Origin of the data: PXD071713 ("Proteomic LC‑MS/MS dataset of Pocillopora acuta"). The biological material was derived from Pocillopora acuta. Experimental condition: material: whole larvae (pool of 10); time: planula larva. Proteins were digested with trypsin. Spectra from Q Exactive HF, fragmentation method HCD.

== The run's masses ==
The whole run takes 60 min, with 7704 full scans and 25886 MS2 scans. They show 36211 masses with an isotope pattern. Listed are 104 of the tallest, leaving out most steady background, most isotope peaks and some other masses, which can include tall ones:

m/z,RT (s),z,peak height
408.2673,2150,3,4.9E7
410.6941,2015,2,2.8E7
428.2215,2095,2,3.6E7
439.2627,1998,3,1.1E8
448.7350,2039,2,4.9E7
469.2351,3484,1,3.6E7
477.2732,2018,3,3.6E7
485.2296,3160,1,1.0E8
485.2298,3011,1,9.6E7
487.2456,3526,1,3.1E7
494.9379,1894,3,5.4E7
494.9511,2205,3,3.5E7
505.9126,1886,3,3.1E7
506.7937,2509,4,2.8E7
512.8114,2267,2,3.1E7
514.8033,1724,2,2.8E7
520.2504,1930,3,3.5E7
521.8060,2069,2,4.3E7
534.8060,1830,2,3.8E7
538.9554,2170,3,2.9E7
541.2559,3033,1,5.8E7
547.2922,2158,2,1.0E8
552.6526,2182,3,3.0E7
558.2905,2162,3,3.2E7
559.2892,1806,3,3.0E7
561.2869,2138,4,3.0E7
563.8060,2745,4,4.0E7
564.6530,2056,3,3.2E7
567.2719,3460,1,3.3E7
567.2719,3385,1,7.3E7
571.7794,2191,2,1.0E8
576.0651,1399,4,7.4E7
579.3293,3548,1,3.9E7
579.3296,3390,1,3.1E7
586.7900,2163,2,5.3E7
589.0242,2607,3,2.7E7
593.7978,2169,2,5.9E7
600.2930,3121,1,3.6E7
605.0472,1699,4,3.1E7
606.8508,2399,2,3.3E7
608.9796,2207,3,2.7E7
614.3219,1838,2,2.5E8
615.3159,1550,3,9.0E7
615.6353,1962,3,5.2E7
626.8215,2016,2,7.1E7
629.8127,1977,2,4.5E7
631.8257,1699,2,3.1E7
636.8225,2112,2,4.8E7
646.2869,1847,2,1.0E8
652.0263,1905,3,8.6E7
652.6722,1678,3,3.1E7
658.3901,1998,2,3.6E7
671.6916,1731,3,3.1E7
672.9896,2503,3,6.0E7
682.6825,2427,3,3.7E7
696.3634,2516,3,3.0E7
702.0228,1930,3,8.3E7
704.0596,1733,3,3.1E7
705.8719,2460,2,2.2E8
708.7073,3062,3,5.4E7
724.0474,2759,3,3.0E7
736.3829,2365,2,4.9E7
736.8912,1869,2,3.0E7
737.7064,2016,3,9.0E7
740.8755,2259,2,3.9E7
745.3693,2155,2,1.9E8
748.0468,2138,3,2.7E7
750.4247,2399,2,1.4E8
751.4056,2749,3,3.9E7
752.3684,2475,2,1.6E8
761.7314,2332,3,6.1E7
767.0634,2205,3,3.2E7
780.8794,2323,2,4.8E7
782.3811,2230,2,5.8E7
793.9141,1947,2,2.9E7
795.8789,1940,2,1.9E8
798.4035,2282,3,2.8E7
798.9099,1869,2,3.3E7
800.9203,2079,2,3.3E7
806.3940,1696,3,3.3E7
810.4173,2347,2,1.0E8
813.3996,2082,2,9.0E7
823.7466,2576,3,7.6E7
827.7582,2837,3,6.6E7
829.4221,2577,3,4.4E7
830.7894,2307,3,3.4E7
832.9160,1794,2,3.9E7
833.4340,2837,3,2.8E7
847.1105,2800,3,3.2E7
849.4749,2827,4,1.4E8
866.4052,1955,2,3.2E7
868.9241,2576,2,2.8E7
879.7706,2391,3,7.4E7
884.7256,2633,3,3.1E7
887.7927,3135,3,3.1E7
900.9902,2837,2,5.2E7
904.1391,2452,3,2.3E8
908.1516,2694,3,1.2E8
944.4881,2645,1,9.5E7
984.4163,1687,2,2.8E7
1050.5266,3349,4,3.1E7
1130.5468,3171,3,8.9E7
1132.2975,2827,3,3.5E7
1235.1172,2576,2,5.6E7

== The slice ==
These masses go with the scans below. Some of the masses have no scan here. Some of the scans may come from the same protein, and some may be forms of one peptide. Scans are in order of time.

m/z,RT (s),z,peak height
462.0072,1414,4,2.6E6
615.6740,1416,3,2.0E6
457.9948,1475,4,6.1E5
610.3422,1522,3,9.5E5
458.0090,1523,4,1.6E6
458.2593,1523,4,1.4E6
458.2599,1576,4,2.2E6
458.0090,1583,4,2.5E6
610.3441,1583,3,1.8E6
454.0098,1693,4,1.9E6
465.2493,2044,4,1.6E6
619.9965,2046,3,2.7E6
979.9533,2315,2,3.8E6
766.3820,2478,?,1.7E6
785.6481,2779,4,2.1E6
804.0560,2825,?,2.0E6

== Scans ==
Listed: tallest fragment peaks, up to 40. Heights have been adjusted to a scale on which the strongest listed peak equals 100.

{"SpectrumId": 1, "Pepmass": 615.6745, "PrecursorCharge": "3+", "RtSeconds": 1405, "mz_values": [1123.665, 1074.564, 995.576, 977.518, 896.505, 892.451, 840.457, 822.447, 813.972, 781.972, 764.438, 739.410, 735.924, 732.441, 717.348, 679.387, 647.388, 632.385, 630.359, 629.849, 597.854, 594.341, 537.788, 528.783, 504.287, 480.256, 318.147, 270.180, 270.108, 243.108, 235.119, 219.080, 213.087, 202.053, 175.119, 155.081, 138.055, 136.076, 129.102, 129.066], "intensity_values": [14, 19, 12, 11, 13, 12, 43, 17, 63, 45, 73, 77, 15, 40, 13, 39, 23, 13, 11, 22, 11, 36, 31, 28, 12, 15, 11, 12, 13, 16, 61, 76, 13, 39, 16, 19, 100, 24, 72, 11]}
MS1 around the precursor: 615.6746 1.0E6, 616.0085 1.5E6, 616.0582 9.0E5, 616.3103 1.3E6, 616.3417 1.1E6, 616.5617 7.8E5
Call: AM[Oxidation]VGIVAGGGRIDKPM[Oxidation]LK
Confidence: good, 90%
Marked peaks:
504.287	y4
632.385	y5 +K
594.341	y11^2
629.849	y12^2 +A
679.387	y13^2 +V
735.924	y14^2 +I
764.438	y15^2 +G
813.972	y16^2 +V
219.080	b2 +AM[Oxidation]
318.147	b3 +V
129.102	y1-H2O
1123.665	y11-CH4SO
597.854	y12-CH4SO^2
647.388	y13-CH4SO^2
732.441	y15-CH4SO^2
781.972	y16-CH4SO^2
155.081	b2-CH4SO
243.108	int AGGG
270.180	int VGI

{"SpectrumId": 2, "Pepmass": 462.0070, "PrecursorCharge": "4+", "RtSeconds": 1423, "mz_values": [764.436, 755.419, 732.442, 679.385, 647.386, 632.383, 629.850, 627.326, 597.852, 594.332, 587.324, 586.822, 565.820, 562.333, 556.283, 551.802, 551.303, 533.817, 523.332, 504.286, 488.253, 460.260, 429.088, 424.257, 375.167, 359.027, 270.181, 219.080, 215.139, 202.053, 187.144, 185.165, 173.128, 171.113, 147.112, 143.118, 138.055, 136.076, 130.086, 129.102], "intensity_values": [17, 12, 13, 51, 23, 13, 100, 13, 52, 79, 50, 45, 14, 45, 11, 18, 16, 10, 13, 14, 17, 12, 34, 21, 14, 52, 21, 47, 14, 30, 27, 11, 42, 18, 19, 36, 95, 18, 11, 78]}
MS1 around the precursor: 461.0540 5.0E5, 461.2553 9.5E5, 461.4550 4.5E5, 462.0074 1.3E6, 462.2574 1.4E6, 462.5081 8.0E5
Same neutral mass as scan 1, at another charge and at about the same time. Recurring here: that scan's b2, y4, y5, y11^2, y12^2, y13^2 and y15^2.
Call: AM[Oxidation]VGIVAGGGRIDKPM[Oxidation]LK
Confidence: firm, 99%
Marked peaks:
147.112	y1 +K
504.286	y4 +PM[Oxidation]L
632.383	y5 +K
565.820	y10^2
594.332	y11^2 +G
629.850	y12^2 +A
679.385	y13^2 +V
764.436	y15^2 +GI
219.080	b2 +AM[Oxidation]
375.167	b4 +VG
488.253	b5 +I
587.324	b6 +V
129.102	y1-H2O
130.086	y1-NH3
562.333	y11-CH4SO^2
597.852	y12-CH4SO^2
647.386	y13-CH4SO^2
732.442	y15-CH4SO^2
424.257	b5-CH4SO
460.260	a5
270.181	int VGI

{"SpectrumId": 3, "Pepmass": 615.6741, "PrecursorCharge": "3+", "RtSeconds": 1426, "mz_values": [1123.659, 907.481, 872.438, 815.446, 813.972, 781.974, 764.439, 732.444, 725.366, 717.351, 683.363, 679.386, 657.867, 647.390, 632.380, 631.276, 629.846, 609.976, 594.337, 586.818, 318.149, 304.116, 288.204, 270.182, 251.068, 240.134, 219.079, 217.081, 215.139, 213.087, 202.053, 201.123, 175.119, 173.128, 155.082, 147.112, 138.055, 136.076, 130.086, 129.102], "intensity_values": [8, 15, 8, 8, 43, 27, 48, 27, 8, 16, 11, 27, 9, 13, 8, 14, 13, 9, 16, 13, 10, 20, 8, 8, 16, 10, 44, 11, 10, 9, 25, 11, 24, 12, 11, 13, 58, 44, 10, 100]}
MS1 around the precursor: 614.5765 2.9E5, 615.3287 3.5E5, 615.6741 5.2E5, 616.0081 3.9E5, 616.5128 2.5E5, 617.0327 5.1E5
Same precursor as scan 1 and at about the same time. The peaks in common include that scan's b2, b3, y5, y11^2, y12^2, y13^2, y15^2 and y16^2.
Call: AM[Oxidation]VGIVAGGGRIDKPM[Oxidation]LK
Confidence: good, 90%
Marked peaks:
147.112	y1 +K
632.380	y5
594.337	y11^2
629.846	y12^2 +A
679.386	y13^2 +V
764.439	y15^2 +GI
813.972	y16^2 +V
219.079	b2 +AM[Oxidation]
318.149	b3 +V
129.102	y1-H2O
130.086	y1-NH3
1123.659	y11-CH4SO
647.390	y13-CH4SO^2
732.444	y15-CH4SO^2
781.974	y16-CH4SO^2
155.082	b2-CH4SO
270.182	int VGI

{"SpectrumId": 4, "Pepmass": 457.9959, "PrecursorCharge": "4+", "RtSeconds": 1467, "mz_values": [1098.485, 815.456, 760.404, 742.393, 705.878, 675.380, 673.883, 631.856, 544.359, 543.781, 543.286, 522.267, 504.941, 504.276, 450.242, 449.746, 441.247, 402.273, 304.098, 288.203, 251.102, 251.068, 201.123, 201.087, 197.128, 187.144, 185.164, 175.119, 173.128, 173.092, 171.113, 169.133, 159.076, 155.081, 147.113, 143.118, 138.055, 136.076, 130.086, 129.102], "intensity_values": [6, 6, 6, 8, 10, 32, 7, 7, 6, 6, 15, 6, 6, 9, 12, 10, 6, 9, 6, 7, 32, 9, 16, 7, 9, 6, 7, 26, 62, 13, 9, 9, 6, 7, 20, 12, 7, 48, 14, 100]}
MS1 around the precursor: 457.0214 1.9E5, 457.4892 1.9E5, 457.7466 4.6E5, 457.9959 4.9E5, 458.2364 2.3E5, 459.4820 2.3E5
Call: SLDYSERNGYLKGVVK with an M+1 precursor
Confidence: good, 90%
Marked peaks:
147.113	y1 +K
173.128	y3^2 +VV
402.273	y4 +G
675.380	y12^2
504.941	y13^3 +Y
543.286	y14^3 +D
201.123	b2 +SL
129.102	y1-H2O
130.086	y1-NH3
136.076	immonium Y

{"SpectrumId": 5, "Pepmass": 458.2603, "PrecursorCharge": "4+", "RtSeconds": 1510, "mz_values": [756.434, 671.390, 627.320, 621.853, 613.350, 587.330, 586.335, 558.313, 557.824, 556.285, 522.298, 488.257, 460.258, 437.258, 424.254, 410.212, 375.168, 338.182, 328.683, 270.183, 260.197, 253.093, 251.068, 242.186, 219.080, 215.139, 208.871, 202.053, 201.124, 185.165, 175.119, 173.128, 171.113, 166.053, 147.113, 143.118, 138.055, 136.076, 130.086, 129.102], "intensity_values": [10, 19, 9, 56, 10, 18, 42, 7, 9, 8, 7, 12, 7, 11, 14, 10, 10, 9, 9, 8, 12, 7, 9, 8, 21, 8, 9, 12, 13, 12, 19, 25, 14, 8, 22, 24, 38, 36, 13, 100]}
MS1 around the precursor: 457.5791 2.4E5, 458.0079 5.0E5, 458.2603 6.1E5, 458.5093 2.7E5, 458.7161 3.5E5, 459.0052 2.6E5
Call: AM[Oxidation]VGIVAGGGRIDKPMLK with an M+1 precursor
Confidence: firm, 99%
Marked peaks:
147.113	y1 +K
260.197	y2 +L
557.824	y10^2
586.335	y11^2 +G
621.853	y12^2 +A
671.390	y13^2 +V
756.434	y15^2 +GI
219.080	b2 +AM[Oxidation]
375.168	b4 +VG
488.257	b5 +I
129.102	y1-H2O
130.086	y1-NH3
242.186	y2-H2O
424.254	b5-CH4SO
460.258	a5
270.183	int VGI

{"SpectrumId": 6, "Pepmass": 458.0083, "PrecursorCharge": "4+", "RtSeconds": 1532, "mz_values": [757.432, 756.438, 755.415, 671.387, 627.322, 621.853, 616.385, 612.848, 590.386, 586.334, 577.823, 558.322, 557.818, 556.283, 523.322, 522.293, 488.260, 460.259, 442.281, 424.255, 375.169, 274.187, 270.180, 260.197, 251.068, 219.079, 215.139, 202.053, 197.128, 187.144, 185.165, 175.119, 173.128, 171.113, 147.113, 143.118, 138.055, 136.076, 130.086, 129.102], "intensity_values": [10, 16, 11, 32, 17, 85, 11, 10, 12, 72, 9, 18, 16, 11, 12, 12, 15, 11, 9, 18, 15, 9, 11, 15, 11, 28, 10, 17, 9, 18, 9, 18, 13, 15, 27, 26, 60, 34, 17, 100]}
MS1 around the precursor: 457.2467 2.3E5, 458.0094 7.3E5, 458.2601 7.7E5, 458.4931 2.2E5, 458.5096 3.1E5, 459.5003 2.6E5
Against scan 2, the neutral mass is about 15.99 Da lighter. Recurring here: that scan's b2, b4 and y1. Shifted by that mass, divided by the ion's charge: scan 2's y5 to 616.385, y10^2 to 557.818, y11^2 to 586.334, y12^2 to 621.853, y13^2 to 671.387.
Call: AM[Oxidation]VGIVAGGGRIDKPMLK
Confidence: firm, 99%
Marked peaks:
147.113	y1 +K
260.197	y2 +L
616.385	y5 +KPM
557.818	y10^2
586.334	y11^2 +G
621.853	y12^2 +A
671.387	y13^2 +V
756.438	y15^2 +GI
219.079	b2 +AM[Oxidation]
375.169	b4 +VG
129.102	y1-H2O
130.086	y1-NH3
577.823	y11-NH3^2
612.848	y12-H2O^2
424.255	b5-CH4SO
523.322	b6-CH4SO
143.118	int GI-CO
171.113	int GI
270.180	int VGI
558.322	y10^2 iso1

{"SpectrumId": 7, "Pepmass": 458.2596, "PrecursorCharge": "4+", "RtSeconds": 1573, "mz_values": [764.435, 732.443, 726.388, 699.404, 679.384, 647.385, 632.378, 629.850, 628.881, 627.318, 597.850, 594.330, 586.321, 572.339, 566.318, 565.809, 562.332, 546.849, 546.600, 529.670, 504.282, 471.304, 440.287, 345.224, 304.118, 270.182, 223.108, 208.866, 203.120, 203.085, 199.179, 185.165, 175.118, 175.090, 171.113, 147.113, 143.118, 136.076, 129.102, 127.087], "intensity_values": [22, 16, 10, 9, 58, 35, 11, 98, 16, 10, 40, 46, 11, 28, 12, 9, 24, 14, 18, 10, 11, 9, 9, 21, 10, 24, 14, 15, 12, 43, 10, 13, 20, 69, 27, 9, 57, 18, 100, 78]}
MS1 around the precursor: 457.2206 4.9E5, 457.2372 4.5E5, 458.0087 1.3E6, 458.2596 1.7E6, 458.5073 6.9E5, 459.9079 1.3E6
Call: AMVGIVAGGGRIDKPM[Oxidation]LK with an M+1 precursor
Confidence: good, 85%
Marked peaks:
147.113	y1 +K
504.282	y4 +PM[Oxidation]L
632.378	y5 +K
594.330	y11^2
629.850	y12^2 +A
679.384	y13^2 +V
764.435	y15^2 +GI
203.085	b2 +AM
129.102	y1-H2O
440.287	y4-CH4SO
562.332	y11-CH4SO^2
597.850	y12-CH4SO^2
647.385	y13-CH4SO^2
175.090	a2
270.182	int VGI

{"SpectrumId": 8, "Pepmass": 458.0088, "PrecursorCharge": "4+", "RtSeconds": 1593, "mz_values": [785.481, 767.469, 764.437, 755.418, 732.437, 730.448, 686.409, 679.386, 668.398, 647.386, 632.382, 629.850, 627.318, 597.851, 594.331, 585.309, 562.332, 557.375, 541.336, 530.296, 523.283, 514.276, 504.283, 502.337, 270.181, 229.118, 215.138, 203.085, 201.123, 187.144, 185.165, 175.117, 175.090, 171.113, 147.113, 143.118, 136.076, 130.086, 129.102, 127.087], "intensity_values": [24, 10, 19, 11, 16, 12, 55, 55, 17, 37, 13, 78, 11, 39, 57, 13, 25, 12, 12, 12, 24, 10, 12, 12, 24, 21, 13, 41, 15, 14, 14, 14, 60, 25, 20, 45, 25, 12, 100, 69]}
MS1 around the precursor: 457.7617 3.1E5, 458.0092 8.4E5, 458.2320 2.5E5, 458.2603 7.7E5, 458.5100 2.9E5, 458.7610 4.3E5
Against scan 2, this peptide measures about 15.99 Da lighter. Recurring here: that scan's y1, y4, y5, y11^2, y12^2, y13^2 and y15^2. Moved by the same mass: scan 2's b2 to 203.085.
Call: AMVGIVAGGGRIDKPM[Oxidation]LK
Confidence: good, 90%
Marked peaks:
147.113	y1 +K
504.283	y4 +PM[Oxidation]L
632.382	y5 +K
594.331	y11^2
629.850	y12^2 +A
679.386	y13^2 +V
764.437	y15^2 +GI
203.085	b2 +AM
129.102	y1-H2O
130.086	y1-NH3
562.332	y11-CH4SO^2
597.851	y12-CH4SO^2
647.386	y13-CH4SO^2
732.437	y15-CH4SO^2
175.090	a2
270.181	int VGI

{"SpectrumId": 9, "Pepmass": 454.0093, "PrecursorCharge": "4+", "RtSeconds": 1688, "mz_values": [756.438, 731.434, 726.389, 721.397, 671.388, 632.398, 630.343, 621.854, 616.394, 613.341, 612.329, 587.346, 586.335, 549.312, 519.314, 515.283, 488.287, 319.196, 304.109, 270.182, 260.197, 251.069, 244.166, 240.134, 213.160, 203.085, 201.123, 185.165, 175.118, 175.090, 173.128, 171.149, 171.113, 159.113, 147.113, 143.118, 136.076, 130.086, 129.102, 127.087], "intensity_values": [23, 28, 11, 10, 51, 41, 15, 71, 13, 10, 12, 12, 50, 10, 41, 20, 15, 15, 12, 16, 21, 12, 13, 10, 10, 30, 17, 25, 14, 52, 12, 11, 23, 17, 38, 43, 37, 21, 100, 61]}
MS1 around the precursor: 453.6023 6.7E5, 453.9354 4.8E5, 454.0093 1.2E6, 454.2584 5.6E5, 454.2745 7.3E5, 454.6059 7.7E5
Relative to scan 6, this peptide measures about 16.00 Da lighter. The peaks in common include that scan's y1, y2, y11^2, y12^2, y13^2 and y15^2. Moved by the same mass: scan 6's b2 to 203.085.
Call: AMVGIVAGGGRIDKPMLK
Confidence: firm, 99%
Marked peaks:
147.113	y1 +K
260.197	y2 +L
488.287	y4 +PM
586.335	y11^2
621.854	y12^2 +A
671.388	y13^2 +V
756.438	y15^2 +GI
203.085	b2 +AM
129.102	y1-H2O
130.086	y1-NH3
549.312	y10-NH3^2
613.341	y12-NH3^2
175.090	a2
270.182	int VGI

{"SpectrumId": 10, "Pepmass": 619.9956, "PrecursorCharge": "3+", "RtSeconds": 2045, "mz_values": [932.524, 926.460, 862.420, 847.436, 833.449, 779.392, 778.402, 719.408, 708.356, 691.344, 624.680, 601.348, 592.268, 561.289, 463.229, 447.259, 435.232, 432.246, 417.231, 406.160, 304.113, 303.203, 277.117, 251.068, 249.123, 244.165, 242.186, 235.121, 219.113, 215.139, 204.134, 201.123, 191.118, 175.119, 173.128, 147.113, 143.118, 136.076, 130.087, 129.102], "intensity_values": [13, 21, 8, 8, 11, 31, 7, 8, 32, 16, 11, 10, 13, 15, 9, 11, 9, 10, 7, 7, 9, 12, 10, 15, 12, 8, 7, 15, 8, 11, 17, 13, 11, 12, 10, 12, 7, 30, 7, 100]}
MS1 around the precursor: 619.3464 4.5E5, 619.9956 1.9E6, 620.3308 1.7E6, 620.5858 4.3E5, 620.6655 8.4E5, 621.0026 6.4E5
Call: IKPHIDEVFAFEEVGK
Confidence: firm, 99%
Marked peaks:
147.113	y1 +K
204.134	y2 +G
303.203	y3 +V
432.246	y4 +E
561.289	y5 +E
708.356	y6 +F
779.392	y7 +A
926.460	y8 +F
242.186	b2 +IK
833.449	b7
417.231	b7^2
932.524	b8 +V
778.402	b13^2
129.102	y1-H2O
130.087	y1-NH3
847.436	b15-H2O^2
406.160	int FEE
463.229	int PHID
691.344	int PHIDEV

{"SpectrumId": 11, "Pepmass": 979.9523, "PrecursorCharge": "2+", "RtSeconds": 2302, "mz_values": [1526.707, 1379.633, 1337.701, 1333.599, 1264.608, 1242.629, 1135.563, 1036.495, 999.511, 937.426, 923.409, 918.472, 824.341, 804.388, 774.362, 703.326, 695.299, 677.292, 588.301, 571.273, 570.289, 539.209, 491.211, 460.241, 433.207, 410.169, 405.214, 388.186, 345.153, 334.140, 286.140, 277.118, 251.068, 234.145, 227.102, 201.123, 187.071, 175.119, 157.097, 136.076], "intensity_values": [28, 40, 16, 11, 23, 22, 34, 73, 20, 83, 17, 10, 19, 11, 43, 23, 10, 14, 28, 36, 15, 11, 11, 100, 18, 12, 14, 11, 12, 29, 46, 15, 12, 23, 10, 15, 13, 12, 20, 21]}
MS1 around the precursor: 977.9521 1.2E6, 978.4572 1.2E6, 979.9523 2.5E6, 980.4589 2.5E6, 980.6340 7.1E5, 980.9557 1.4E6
Call: VGEFFDEVVYADQPESK
Confidence: firm, 99%
Marked peaks:
234.145	y2 +SK
460.241	y4 +PE
588.301	y5 +Q
703.326	y6 +D
774.362	y7 +A
937.426	y8 +Y
1036.495	y9 +V
1135.563	y10 +V
1264.608	y11 +E
1379.633	y12 +D
1526.707	y13 +F
157.097	b2 +VG
286.140	b3 +E
433.207	b4 +F
695.299	b6 +FD
824.341	b7 +E
923.409	b8 +V
570.289	y5-H2O
571.273	y5-NH3
677.292	b6-H2O
405.214	a4
187.071	int GE
227.102	int PE
277.118	int EF
334.140	int GEF
410.169	int FFD
491.211	int FDEV
136.076	immonium Y

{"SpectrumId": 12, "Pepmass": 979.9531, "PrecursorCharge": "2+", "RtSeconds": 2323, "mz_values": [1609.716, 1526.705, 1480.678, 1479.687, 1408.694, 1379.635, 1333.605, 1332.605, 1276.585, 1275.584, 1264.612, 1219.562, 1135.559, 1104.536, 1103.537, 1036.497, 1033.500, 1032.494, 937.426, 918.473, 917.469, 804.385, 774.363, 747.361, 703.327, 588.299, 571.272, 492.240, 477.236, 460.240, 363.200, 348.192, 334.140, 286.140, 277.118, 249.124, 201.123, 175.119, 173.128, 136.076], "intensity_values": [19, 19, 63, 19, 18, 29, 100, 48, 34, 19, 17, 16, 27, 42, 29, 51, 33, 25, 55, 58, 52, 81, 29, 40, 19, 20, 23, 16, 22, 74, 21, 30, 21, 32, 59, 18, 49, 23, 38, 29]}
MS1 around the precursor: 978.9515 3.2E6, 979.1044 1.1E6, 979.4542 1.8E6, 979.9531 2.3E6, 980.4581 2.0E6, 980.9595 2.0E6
The same precursor as scan 11 and at about the same time. Shared peaks include scan 11's y6, y7, y8, y9, y10, y11, y12 and y13.
Call: VGEFFDEVVYADQPESK
Confidence: firm, 99%
Marked peaks:
460.240	y4
588.299	y5 +Q
703.327	y6 +D
774.363	y7 +A
937.426	y8 +Y
1036.497	y9 +V
1135.559	y10 +V
1264.612	y11 +E
1379.635	y12 +D
1526.705	y13 +F
286.140	b3 +VGE
571.272	y5-NH3
334.140	int GEF
136.076	immonium Y

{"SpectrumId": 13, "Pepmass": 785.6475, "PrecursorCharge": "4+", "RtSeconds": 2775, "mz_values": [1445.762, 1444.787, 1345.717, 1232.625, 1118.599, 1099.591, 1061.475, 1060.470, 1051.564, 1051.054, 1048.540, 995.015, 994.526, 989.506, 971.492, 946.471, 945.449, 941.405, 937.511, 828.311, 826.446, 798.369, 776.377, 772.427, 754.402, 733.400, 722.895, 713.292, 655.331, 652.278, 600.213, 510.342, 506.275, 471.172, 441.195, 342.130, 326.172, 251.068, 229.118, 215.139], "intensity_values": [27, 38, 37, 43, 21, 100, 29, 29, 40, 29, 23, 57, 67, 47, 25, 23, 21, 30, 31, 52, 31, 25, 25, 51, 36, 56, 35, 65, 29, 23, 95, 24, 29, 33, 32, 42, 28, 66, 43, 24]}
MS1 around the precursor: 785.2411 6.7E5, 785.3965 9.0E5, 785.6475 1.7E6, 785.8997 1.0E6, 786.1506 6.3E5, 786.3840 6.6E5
Call: VEPEDEEIPLDDTLVVLDKYNSDLHLK with an M+1 precursor
Confidence: firm, 99%
Marked peaks:
510.342	y4
826.446	y7 +NSD
989.506	y8 +Y
1232.625	y10 +DK
1345.717	y11 +L
1444.787	y12 +V
722.895	y12^2
772.427	y13^2 +V
994.526	y17^2
1051.054	y18^2 +L
1099.591	y19^2 +P
733.400	y19^3
229.118	b2 +VE
326.172	b3 +P
941.405	b8
971.492	y8-H2O
215.139	int TL
342.130	int PED
471.172	int EPED
600.213	int PEDEE
655.331	int PLDDTL
1051.564	y18^2 iso1

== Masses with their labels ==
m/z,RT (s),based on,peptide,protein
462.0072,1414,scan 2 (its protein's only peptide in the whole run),AM[Oxidation]VGIVAGGGRIDKPM[Oxidation]LK,Large ribosomal subunit protein uL2 (A0A3M6V4P7) (rests on one peptide)
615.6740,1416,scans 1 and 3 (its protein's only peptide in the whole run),AM[Oxidation]VGIVAGGGRIDKPM[Oxidation]LK,Large ribosomal subunit protein uL2 (A0A3M6V4P7) (rests on one peptide)
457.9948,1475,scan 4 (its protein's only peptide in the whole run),SLDYSERNGYLKGVVK with an M+1 precursor,Large ribosomal subunit protein uL2 (A0A3M6V4P7) (rests on one peptide)
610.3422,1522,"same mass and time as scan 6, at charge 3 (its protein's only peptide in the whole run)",AM[Oxidation]VGIVAGGGRIDKPMLK,Large ribosomal subunit protein uL2 (A0A3M6V4P7) (rests on one peptide)
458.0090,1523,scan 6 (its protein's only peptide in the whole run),AM[Oxidation]VGIVAGGGRIDKPMLK,Large ribosomal subunit protein uL2 (A0A3M6V4P7) (rests on one peptide)
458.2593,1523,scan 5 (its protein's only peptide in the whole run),AM[Oxidation]VGIVAGGGRIDKPMLK with an M+1 precursor,Large ribosomal subunit protein uL2 (A0A3M6V4P7) (rests on one peptide)
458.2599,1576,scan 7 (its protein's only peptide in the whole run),AMVGIVAGGGRIDKPM[Oxidation]LK with an M+1 precursor,Large ribosomal subunit protein uL2 (A0A3M6V4P7) (rests on one peptide)
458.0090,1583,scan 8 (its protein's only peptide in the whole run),AMVGIVAGGGRIDKPM[Oxidation]LK,Large ribosomal subunit protein uL2 (A0A3M6V4P7) (rests on one peptide)
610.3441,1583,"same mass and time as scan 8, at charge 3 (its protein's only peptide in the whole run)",AMVGIVAGGGRIDKPM[Oxidation]LK,Large ribosomal subunit protein uL2 (A0A3M6V4P7) (rests on one peptide)
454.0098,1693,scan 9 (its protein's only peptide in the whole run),AMVGIVAGGGRIDKPMLK,Large ribosomal subunit protein uL2 (A0A3M6V4P7) (rests on one peptide)
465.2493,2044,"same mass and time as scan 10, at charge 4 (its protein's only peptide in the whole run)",IKPHIDEVFAFEEVGK,Enoyl reductase (ER) domain-containing protein (A0A3M6UCJ0) (rests on one peptide)
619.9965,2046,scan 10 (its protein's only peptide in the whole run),IKPHIDEVFAFEEVGK,Enoyl reductase (ER) domain-containing protein (A0A3M6UCJ0) (rests on one peptide)
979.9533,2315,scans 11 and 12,VGEFFDEVVYADQPESK,SAP domain-containing protein (A0A3M6UY15)
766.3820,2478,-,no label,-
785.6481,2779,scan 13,VEPEDEEIPLDDTLVVLDKYNSDLHLK with an M+1 precursor,SAP domain-containing protein (A0A3M6UY15)
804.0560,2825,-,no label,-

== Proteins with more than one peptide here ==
- Scans 1, 2, 3, 4, 5, 6, 7, 8 and 9: 2 peptides of Large ribosomal subunit protein uL2 (pdam_00003459, A0A3M6V4P7, Pocillopora damicornis). These scans cover residues 73-88 and 206-223 of its 498 residues.
- Scans 11, 12 and 13: 2 peptides of SAP domain-containing protein (pdam_00020638, A0A3M6UY15, Pocillopora damicornis). These scans cover residues 200-226 and 549-565 of its 807 residues.